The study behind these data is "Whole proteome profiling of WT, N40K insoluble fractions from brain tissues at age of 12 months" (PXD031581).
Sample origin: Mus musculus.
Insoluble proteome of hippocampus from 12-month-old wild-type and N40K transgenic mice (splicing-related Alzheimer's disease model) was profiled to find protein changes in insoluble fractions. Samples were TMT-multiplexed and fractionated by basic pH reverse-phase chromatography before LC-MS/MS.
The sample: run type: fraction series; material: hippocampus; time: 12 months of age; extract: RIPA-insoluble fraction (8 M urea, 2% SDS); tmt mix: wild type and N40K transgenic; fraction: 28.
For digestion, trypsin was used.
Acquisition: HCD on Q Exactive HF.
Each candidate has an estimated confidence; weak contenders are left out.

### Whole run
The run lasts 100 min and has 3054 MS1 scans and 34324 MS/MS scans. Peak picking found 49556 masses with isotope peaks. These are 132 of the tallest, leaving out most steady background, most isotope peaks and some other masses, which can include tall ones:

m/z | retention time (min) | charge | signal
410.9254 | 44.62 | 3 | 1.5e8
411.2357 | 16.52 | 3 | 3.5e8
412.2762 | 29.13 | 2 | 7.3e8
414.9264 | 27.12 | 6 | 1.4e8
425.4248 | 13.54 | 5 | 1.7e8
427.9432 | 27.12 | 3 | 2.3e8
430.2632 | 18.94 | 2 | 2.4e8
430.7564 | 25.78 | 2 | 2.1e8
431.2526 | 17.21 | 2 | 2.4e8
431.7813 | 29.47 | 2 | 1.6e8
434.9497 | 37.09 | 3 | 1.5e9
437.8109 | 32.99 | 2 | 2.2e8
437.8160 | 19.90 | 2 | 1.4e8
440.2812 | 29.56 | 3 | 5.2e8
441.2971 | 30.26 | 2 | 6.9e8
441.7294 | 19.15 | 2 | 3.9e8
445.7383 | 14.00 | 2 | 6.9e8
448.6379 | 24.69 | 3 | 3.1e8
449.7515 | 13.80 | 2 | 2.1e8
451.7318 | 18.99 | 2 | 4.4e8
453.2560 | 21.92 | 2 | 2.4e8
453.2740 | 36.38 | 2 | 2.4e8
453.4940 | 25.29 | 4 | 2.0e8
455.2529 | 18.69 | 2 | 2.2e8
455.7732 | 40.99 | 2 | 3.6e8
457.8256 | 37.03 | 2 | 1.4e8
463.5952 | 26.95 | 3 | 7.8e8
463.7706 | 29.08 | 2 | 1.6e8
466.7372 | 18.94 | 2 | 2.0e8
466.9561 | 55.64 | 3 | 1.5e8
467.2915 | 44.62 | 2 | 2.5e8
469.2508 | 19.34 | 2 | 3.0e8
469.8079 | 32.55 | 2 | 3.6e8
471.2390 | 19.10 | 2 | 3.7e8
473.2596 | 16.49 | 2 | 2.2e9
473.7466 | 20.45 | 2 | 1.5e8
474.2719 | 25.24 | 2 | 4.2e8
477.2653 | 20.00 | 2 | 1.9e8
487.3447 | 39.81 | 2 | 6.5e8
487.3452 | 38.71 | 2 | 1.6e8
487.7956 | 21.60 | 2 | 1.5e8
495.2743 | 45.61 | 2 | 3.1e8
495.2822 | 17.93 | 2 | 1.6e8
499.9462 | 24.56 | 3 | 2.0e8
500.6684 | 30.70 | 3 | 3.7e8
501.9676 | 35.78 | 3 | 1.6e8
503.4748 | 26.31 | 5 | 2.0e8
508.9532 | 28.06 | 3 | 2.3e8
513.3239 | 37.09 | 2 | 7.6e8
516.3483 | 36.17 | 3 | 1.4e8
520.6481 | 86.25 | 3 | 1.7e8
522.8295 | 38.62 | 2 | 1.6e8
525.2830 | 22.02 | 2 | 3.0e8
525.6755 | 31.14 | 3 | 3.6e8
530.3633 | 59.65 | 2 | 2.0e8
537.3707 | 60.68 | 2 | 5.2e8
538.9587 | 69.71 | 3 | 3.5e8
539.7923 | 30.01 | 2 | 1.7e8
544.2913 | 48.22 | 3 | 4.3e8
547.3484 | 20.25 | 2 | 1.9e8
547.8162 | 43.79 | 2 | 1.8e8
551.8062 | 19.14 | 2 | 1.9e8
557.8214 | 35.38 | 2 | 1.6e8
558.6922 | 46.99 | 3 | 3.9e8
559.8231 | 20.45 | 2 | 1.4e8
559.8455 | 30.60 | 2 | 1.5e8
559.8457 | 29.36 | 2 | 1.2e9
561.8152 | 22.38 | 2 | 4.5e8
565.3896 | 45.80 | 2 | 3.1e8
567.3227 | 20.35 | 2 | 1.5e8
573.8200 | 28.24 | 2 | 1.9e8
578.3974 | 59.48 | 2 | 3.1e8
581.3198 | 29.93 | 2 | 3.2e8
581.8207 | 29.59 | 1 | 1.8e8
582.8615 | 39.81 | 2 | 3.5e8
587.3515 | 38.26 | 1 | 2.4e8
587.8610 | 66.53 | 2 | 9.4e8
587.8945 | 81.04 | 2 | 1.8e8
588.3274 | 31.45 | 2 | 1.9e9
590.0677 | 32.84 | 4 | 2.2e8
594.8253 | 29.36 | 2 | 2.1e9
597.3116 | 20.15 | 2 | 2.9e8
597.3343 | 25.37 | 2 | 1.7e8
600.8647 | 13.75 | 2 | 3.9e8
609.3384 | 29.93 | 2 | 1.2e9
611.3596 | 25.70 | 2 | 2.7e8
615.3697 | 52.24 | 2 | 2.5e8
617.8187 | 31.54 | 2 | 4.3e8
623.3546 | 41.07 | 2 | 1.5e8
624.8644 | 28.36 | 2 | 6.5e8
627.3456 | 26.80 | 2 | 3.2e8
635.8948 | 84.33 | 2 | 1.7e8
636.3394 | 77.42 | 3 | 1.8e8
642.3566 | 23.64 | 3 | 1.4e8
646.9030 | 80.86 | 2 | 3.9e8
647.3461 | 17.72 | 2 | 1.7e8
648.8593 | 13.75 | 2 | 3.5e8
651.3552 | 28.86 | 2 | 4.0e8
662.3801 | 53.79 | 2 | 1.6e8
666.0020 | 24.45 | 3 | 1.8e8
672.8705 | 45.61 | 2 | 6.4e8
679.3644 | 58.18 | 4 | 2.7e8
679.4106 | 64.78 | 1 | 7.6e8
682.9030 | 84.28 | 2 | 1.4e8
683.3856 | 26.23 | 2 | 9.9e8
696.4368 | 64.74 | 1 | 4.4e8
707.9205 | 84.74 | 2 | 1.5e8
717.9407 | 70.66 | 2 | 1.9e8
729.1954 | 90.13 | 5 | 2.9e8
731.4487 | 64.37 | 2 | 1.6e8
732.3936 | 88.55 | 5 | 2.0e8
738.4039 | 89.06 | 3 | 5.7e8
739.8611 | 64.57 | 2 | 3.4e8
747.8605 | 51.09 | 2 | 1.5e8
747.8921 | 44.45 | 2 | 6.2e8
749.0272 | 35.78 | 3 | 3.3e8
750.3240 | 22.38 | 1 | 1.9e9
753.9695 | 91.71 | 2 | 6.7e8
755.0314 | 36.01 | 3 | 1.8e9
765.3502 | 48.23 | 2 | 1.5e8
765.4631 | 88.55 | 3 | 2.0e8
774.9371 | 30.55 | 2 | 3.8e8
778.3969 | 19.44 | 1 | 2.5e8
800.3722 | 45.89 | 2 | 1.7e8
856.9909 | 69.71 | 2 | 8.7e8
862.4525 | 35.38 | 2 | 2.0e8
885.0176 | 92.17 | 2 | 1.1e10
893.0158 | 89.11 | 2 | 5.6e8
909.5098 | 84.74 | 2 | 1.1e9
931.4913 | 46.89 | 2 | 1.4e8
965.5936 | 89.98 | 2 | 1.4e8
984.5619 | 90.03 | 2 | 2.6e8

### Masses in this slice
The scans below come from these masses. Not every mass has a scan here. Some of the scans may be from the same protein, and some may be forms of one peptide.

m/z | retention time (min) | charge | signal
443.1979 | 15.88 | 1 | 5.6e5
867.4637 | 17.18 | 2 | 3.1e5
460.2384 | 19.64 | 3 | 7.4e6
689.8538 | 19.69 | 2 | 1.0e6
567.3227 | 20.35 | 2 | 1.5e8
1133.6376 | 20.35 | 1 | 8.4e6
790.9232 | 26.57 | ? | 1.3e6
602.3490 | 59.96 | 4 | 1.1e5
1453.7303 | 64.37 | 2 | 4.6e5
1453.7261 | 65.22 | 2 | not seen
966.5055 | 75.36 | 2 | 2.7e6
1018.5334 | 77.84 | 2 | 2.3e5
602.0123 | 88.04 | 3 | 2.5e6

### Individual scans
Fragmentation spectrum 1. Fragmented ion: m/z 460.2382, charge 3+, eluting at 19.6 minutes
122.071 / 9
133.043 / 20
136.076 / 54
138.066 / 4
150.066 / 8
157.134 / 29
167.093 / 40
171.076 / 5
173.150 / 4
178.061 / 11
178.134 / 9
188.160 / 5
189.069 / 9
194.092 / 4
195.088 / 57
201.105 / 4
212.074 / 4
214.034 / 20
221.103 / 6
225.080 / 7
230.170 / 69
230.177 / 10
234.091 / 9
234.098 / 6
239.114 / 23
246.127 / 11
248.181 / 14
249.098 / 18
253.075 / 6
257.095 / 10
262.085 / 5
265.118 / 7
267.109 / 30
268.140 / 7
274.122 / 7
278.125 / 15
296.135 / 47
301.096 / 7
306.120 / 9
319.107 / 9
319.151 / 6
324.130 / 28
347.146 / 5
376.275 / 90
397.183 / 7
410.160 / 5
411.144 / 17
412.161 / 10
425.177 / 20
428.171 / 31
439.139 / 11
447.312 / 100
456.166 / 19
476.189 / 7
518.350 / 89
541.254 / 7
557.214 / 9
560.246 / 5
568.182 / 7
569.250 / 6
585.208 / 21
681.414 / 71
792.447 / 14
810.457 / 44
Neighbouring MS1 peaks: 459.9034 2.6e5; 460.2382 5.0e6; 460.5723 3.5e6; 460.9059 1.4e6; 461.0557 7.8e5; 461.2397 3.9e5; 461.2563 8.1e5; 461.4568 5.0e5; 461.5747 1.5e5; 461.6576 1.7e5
Suggested sequence: LC[+57.0215]TGHEYAAK[+229.1629] (prob. 0.99)
Source protein: Calcium/calmodulin-dependent protein kinase type II subunit beta (Camk2b, P28652)
Annotated peaks: 447.312 is y2, 376.275 is y1, 518.350 is y3, 681.414 is y4, 230.170 is whole tag, 136.076 is immonium Y, 296.135 is int(TGH), 810.457 is y5, 324.130 is int(GHE), 425.177 is int(TGHE), 133.043 is immonium C(cam), 456.166 is int(C[+57.0215]TGH), 278.125 is int(TGH-18), 792.447 is y5-18, 246.127 is a2, 319.107 is int(C[+57.0215]TG), 306.120 is int(GHE-18), 301.096 is int(C[+57.0215]TG-18), 541.254 is a5, 274.122 is b2, 569.250 is b5

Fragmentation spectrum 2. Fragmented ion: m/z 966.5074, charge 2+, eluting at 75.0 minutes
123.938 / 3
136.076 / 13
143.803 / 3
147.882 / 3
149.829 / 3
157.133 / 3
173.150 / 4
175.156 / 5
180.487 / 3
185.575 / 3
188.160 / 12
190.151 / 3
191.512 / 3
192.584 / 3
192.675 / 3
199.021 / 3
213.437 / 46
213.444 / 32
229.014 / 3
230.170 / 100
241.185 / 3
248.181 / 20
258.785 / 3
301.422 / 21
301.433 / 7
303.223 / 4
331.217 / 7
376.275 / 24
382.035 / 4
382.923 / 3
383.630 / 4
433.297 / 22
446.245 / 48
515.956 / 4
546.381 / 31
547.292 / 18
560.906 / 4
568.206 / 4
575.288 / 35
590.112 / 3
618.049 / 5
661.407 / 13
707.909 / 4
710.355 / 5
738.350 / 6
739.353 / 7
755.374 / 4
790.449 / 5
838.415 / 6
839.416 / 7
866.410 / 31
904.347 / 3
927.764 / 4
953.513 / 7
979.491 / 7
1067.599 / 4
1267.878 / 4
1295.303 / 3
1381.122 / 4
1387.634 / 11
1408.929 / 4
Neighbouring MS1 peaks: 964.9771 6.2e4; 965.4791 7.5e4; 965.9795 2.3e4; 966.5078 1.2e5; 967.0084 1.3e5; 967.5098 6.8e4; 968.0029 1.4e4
Suggested sequence: [+229.1629]-TDEYQLYEDIGK[+229.1629] (prob. 0.99)
Source protein: Calcium/calmodulin-dependent protein kinase type II subunit beta (Camk2b, P28652)
Annotated peaks: 230.170 is whole tag, 446.245 is b2, 575.288 is b3, 866.410 is b5, 546.381 is y3, 376.275 is y1, 433.297 is y2, 547.292 is a3, 136.076 is immonium Y, 661.407 is y4, 979.491 is b6, 953.513 is y6, 839.416 is a5 13C, 331.217 is b1, 838.415 is a5, 738.350 is b4, 710.355 is a4, 790.449 is y5, 303.223 is a1

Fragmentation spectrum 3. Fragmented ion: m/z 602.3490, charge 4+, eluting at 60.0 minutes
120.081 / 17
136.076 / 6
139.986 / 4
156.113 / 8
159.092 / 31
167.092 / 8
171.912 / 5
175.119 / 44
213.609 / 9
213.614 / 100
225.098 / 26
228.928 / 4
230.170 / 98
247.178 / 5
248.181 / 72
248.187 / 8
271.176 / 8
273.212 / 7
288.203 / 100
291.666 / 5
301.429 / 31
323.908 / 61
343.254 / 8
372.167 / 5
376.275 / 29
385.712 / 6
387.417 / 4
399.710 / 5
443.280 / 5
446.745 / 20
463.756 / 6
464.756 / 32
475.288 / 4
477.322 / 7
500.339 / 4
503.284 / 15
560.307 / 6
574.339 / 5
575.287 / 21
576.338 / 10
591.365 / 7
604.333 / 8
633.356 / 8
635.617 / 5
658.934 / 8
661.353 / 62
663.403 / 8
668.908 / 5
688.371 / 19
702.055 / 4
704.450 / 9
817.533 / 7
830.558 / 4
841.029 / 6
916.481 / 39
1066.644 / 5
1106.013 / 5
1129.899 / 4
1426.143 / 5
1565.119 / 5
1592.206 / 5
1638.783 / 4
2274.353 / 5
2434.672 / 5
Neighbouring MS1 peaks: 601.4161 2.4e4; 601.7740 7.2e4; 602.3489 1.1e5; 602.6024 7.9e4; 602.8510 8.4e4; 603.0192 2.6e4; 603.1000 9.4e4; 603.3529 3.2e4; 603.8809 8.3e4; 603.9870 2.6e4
Suggested sequence: [+229.1629]-LC[+57.0215]TGHEYAAK[+229.1629]IINTK[+229.1629] (prob. 0.99)
Source protein: Calcium/calmodulin-dependent protein kinase type II subunit beta (Camk2b, P28652)
Annotated peaks: 230.170 is whole tag, 661.353 is b4, 376.275 is y1, 503.284 is b2, 576.338 is a3, 704.450 is y4, 604.333 is b3, 633.356 is a4, 658.934 is y8(2+), 343.254 is b1, 591.365 is y3, 817.533 is y5, 477.322 is y2, 136.076 is immonium Y, 399.710 is b5(2+), 574.339 is y3-17, 475.288 is a2

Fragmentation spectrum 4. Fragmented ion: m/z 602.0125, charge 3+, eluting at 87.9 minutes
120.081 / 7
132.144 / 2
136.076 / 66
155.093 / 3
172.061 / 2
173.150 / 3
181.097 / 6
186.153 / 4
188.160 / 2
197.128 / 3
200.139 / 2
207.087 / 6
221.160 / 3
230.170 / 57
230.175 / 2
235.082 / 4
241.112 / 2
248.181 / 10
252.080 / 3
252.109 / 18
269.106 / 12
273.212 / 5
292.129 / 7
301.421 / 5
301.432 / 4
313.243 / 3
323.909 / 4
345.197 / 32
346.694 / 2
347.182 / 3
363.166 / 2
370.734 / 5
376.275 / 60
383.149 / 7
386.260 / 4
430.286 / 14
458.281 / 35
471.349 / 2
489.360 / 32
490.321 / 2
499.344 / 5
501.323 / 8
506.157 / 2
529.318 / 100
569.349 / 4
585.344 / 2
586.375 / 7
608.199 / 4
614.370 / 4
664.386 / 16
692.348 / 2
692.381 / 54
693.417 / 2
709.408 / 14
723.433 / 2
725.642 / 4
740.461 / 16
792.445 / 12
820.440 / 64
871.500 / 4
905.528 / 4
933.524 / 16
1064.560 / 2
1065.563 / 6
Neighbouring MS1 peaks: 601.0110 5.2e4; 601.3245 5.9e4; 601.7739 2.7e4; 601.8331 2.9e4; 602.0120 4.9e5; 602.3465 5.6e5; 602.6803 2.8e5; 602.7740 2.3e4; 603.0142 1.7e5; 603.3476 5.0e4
Suggested sequence: [+229.1629]-DIAYQLMHNIK[+229.1629] (prob. 0.99)
Source protein: Alkaline phosphatase, tissue-nonspecific isozyme (Alpl, P09242)
Annotated peaks: 529.318 is b3, 136.076 is immonium Y, 820.440 is b5, 376.275 is y1, 230.170 is whole tag, 692.381 is b4, 458.281 is b2, 345.197 is b1, 489.360 is y2, 252.109 is int(HN), 933.524 is b6, 740.461 is y4, 664.386 is a4, 430.286 is a2, 792.445 is a5, 269.106 is int(MH), 501.323 is a3, 292.129 is int(YQ), 586.375 is y3-17, 383.149 is int(MHN), 370.734 is y4(2+), 905.528 is a6, 871.500 is y5, 241.112 is int(MH-28), 363.166 is int(AYQ), 1064.560 is b7, 471.349 is y2-18, 723.433 is y4-17

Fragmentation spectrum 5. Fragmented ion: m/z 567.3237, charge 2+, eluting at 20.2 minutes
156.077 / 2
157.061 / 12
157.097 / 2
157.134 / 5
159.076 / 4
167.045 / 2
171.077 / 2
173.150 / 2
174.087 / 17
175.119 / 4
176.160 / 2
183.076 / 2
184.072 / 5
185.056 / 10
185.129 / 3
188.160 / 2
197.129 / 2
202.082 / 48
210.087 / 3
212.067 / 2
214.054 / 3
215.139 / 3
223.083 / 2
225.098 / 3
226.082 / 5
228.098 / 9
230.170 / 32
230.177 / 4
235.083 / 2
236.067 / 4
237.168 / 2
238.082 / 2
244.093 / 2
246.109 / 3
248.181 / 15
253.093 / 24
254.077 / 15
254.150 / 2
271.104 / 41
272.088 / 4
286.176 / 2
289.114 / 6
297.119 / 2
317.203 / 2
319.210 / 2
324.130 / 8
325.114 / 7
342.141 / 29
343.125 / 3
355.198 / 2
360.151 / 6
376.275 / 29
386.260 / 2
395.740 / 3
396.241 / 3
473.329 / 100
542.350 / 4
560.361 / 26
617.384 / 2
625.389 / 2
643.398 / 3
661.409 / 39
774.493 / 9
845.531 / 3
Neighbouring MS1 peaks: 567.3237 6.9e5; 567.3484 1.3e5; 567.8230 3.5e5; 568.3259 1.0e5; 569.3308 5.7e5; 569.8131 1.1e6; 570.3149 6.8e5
Suggested sequence: NSSAITSPK[+229.1629] (prob. 0.99)
Source protein: Calcium/calmodulin-dependent protein kinase type II subunit beta (Camk2b, P28652)
Annotated peaks: 473.329 is y2, 202.082 is b2, 271.104 is b3-18, 661.409 is y4, 230.170 is whole tag, 376.275 is y1, 342.141 is b4-18, 560.361 is y3, 174.087 is a2, 185.056 is b2-17, 774.493 is y5, 228.098 is int(SSA-18), 289.114 is b3, 360.151 is b4, 157.134 is int(AI-28), 184.072 is b2-18, 542.350 is y3-18, 159.076 is int(SA), 272.088 is b3-17, 845.531 is y6, 215.139 is int(IT), 643.398 is y4-18, 246.109 is int(SSA), 185.129 is int(AI), 343.125 is b4-17, 197.129 is int(IT-18), 286.176 is int(AIT)

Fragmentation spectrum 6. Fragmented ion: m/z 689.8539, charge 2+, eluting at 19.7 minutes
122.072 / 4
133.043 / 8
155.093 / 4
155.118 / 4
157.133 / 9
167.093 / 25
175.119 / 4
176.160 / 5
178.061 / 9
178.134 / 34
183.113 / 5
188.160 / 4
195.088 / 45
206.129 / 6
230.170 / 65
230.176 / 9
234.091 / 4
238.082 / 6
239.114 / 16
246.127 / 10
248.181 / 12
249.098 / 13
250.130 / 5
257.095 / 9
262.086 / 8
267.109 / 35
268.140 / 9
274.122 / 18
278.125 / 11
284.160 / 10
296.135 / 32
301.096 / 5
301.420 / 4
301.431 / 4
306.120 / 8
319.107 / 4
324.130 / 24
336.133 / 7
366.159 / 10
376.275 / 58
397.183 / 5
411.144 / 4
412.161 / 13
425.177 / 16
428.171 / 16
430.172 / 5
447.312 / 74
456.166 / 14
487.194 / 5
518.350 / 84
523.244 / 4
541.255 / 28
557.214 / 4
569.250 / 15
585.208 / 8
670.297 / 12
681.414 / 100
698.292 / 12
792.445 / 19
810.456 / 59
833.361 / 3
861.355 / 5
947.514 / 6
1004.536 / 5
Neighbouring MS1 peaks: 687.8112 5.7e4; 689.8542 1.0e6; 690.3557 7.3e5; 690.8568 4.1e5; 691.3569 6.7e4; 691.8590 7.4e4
The same neutral mass as scan 1, at another charge and at about the same time. Recurring here: scan 1's b2, b5, y1, y2, y3, y4 and y5.
Suggested sequence: LC[+57.0215]TGHEYAAK[+229.1629] (prob. 0.99)
Source protein: Calcium/calmodulin-dependent protein kinase type II subunit beta (Camk2b, P28652)
Annotated peaks: 681.414 is y4, 518.350 is y3, 447.312 is y2, 230.170 is whole tag, 810.456 is y5, 376.275 is y1, 195.088 is int(GH), 267.109 is int(HE), 296.135 is int(TGH), 541.255 is a5, 167.093 is int(GH-28), 324.130 is int(GHE), 792.445 is y5-18, 274.122 is b2, 239.114 is int(HE-28), 425.177 is int(TGHE), 569.250 is b5, 456.166 is int(C[+57.0215]TGH), 412.161 is int(HEY-18), 249.098 is int(HE-18), 670.297 is a6, 698.292 is b6, 278.125 is int(TGH-18), 246.127 is a2, 306.120 is int(GHE-18), 262.086 is int(C[+57.0215]T), 133.043 is immonium C(cam), 947.514 is y6, 301.096 is int(C[+57.0215]TG-18), 861.355 is b7, 487.194 is int(GHEY), 430.172 is int(HEY), 1004.536 is y7, 319.107 is int(C[+57.0215]TG), 234.091 is int(C[+57.0215]T-28), 833.361 is a7

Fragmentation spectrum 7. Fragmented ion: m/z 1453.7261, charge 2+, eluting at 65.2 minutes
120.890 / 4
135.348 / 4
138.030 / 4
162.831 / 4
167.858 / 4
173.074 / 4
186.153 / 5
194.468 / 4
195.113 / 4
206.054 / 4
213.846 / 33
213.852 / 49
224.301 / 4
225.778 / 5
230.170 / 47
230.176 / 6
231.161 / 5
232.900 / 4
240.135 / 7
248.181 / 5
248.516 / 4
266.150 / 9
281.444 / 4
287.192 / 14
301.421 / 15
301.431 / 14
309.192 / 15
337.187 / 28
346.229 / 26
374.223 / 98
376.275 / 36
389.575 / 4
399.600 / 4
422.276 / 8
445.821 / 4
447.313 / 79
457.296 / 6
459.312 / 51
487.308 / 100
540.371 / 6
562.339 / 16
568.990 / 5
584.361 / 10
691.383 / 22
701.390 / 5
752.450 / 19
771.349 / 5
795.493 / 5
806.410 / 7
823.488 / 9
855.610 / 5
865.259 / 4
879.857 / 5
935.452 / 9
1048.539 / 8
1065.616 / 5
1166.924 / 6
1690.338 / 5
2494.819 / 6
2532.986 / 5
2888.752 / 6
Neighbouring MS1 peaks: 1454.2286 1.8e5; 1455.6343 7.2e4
Suggested sequence: [+229.1629]-GSLPPAALESSDSTNTTIEDEDAK[+229.1629] (prob. 0.99)
Source protein: a variant or close relative of Calcium/calmodulin-dependent protein kinase type II subunit beta (Camk2b, P28652)
Annotated peaks: 487.308 is b3, 374.223 is b2, 447.313 is y2, 459.312 is a3, 230.170 is whole tag, 376.275 is y1, 337.187 is int(PPAA), 346.229 is a2, 691.383 is y4, 752.450 is b6, 562.339 is y3, 287.192 is b1, 584.361 is b4, 266.150 is int(PPA), 935.452 is y6, 823.488 is b7, 1048.539 is y7, 806.410 is y5, 240.135 is int(PAA), 1065.616 is b9, 795.493 is a7, 195.113 is int(PP)

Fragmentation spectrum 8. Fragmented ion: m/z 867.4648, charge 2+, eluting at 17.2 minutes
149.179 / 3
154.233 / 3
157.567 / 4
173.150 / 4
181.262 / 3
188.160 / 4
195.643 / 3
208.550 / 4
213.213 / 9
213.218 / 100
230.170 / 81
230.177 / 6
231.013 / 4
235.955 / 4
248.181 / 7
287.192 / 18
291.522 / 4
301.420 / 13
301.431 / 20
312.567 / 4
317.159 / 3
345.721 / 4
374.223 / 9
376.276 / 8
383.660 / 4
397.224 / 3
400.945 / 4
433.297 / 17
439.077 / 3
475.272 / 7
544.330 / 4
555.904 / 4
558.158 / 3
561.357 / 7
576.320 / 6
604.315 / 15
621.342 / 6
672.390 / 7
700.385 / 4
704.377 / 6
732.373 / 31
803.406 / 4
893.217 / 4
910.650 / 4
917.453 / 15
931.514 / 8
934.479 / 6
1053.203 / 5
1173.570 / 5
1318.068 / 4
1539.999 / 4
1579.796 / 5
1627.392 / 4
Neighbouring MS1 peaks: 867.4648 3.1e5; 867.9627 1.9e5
Suggested sequence: [+229.1629]-GSTEQANQQQGK[+229.1629] (prob. 0.99)
Source protein: Protein KHNYN (Khnyn, Q80U38)
Annotated peaks: 230.170 is whole tag, 732.373 is b5, 287.192 is b1, 433.297 is y2, 917.453 is b7, 604.315 is b4, 374.223 is b2, 376.276 is y1, 931.514 is y6, 475.272 is b3, 561.357 is y3, 672.390 is y4-17, 704.377 is a5, 576.320 is a4, 1173.570 is b9, 544.330 is y3-17, 803.406 is b6

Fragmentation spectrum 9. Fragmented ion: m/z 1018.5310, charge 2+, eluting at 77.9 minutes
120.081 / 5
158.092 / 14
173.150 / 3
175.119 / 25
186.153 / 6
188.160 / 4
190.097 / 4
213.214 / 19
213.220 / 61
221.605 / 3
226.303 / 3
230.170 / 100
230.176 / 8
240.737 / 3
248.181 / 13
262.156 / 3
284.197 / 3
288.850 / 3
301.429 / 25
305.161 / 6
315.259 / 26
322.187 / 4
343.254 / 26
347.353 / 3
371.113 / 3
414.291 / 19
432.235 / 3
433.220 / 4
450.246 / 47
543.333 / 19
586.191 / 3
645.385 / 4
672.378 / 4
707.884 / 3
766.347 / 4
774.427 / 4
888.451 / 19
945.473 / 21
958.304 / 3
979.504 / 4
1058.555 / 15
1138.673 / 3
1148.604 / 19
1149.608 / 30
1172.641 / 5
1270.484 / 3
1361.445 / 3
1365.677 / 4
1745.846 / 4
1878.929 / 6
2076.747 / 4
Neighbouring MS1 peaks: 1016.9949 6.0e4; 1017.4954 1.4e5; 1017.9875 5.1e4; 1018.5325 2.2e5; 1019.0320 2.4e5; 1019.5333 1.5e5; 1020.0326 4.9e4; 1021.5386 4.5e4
Suggested sequence: [+229.1629]-LAEETDGIIVSNDQFR (prob. 0.98)
Source protein: Protein KHNYN (Khnyn, Q80U38)
Annotated peaks: 230.170 is whole tag, 450.246 is y3, 315.259 is a1, 343.254 is b1, 175.119 is y1, 945.473 is b7, 543.333 is b3, 414.291 is b2, 1148.604 is y10, 888.451 is b6, 1058.555 is b8, 158.092 is y1-17, 305.161 is y2-17, 120.081 is immonium F, 433.220 is y3-17, 322.187 is y2, 766.347 is y6, 672.378 is b4, 432.235 is y3-18, 284.197 is int(GII)

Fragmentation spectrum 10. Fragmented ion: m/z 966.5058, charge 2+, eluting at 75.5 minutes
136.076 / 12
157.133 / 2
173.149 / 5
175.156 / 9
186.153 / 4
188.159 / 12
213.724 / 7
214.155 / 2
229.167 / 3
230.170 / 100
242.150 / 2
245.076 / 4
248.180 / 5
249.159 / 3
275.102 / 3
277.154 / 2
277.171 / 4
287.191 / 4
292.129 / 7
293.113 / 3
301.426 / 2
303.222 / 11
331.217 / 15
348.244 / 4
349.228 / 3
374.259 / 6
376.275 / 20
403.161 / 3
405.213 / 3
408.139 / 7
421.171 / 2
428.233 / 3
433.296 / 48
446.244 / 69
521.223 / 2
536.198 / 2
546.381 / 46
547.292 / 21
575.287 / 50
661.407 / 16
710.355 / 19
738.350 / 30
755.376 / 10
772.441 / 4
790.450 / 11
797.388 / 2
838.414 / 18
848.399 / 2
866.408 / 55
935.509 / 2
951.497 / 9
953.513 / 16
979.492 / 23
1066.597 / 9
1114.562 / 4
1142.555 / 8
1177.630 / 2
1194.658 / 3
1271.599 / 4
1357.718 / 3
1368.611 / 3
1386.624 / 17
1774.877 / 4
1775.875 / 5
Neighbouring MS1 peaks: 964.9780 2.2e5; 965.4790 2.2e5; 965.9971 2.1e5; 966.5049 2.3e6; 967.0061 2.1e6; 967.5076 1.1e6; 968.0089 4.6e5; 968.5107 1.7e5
The same precursor as scan 2. Recurring here: that scan's b5, b6, y1, y2, y3, y4, y5 and y6.
Suggested sequence: [+229.1629]-TDEYQLYEDIGK[+229.1629] (prob. 0.99)
Source protein: Calcium/calmodulin-dependent protein kinase type II subunit beta (Camk2b, P28652)
Annotated peaks: 230.170 is whole tag, 446.244 is b2, 866.408 is b5, 575.287 is b3, 433.296 is y2, 546.381 is y3, 738.350 is b4, 979.492 is b6, 547.292 is a3, 376.275 is y1, 710.355 is a4, 838.414 is a5, 1386.624 is b9, 953.513 is y6, 661.407 is y4, 331.217 is b1, 136.076 is immonium Y, 790.450 is y5, 303.222 is a1, 951.497 is a6, 1066.597 is y7, 1142.555 is b7, 408.139 is int(DEY), 292.129 is int(YQ), 1271.599 is b8, 1114.562 is a7, 245.076 is int(DE), 772.441 is y5-18, 293.113 is int(EY), 1194.658 is y8, 405.213 is int(YQL), 1357.718 is y9, 1368.611 is b9-18, 403.161 is int(EYQ-18), 249.159 is int(LY-28), 275.102 is int(EY-18), 428.233 is b2-18, 536.198 is int(DEYQ), 242.150 is int(QL), 1177.630 is y8-17, 935.509 is y6-18, 421.171 is int(EYQ), 848.399 is b5-18, 277.154 is int(LY), 521.223 is int(LYED), 214.155 is int(QL-28)

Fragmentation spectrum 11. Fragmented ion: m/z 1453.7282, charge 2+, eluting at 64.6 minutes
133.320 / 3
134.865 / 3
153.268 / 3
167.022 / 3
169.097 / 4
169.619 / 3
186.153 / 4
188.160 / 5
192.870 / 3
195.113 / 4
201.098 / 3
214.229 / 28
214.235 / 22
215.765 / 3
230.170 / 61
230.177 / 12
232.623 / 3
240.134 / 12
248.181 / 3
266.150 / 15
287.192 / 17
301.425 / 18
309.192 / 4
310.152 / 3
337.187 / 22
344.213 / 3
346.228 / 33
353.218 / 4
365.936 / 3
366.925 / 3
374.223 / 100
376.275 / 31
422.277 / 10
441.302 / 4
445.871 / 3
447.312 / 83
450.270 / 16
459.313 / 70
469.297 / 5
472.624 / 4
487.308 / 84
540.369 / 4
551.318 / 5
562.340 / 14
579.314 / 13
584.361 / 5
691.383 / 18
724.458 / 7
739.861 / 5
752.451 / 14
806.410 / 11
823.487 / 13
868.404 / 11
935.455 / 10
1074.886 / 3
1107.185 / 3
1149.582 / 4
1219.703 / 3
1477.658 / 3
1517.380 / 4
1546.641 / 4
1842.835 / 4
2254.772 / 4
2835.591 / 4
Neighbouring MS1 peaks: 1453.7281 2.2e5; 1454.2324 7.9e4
The same precursor as scan 7. The peaks in common include that scan's b6, b7, y1, y2, y3, y4, y5 and y6.
Suggested sequence: [+229.1629]-GSLPPAALESSDSTNTTIEDEDAK[+229.1629] (prob. 0.99)
Source protein: a variant or close relative of Calcium/calmodulin-dependent protein kinase type II subunit beta (Camk2b, P28652)
Annotated peaks: 374.223 is b2, 487.308 is b3, 447.312 is y2, 459.313 is a3, 230.170 is whole tag, 346.228 is a2, 376.275 is y1, 337.187 is int(PPAA), 691.383 is y4, 287.192 is b1, 450.270 is int(PPAAL), 266.150 is int(PPA), 752.451 is b6, 562.340 is y3, 823.487 is b7, 579.314 is int(PPAALE), 240.134 is int(PAA), 806.410 is y5, 935.455 is y6, 724.458 is a6, 584.361 is b4, 469.297 is b3-18, 1149.582 is y8, 169.097 is int(PA), 195.113 is int(PP), 353.218 is int(PAAL)

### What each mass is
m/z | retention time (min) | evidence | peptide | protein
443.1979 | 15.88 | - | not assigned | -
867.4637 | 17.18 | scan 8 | [+229.1629]-GSTEQANQQQGK[+229.1629] | Khnyn
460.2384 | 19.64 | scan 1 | LC[+57.0215]TGHEYAAK[+229.1629] | Camk2b
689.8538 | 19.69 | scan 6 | LC[+57.0215]TGHEYAAK[+229.1629] | Camk2b
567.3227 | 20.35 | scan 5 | NSSAITSPK[+229.1629] | Camk2b
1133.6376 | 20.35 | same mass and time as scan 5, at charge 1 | NSSAITSPK[+229.1629] | Camk2b
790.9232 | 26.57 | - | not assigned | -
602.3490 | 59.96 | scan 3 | [+229.1629]-LC[+57.0215]TGHEYAAK[+229.1629]IINTK[+229.1629] | Camk2b
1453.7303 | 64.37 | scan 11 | [+229.1629]-GSLPPAALESSDSTNTTIEDEDAK[+229.1629] | a variant or close relative of Camk2b
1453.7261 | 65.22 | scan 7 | [+229.1629]-GSLPPAALESSDSTNTTIEDEDAK[+229.1629] | a variant or close relative of Camk2b
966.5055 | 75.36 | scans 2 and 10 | [+229.1629]-TDEYQLYEDIGK[+229.1629] | Camk2b
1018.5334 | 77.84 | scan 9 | [+229.1629]-LAEETDGIIVSNDQFR | Khnyn
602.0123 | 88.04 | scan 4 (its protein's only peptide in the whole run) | [+229.1629]-DIAYQLMHNIK[+229.1629] | Alpl (rests on one peptide)

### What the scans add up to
- Scans 1, 2, 3, 5, 6, 7, 10 and 11: 5 peptides of Calcium/calmodulin-dependent protein kinase type II subunit beta (Camk2b, P28652) or of its close relatives.
- Scans 8 and 9: 2 peptides of Protein KHNYN (Khnyn, Q80U38). These scans cover residues 524-539 and 602-613 of its 671 residues.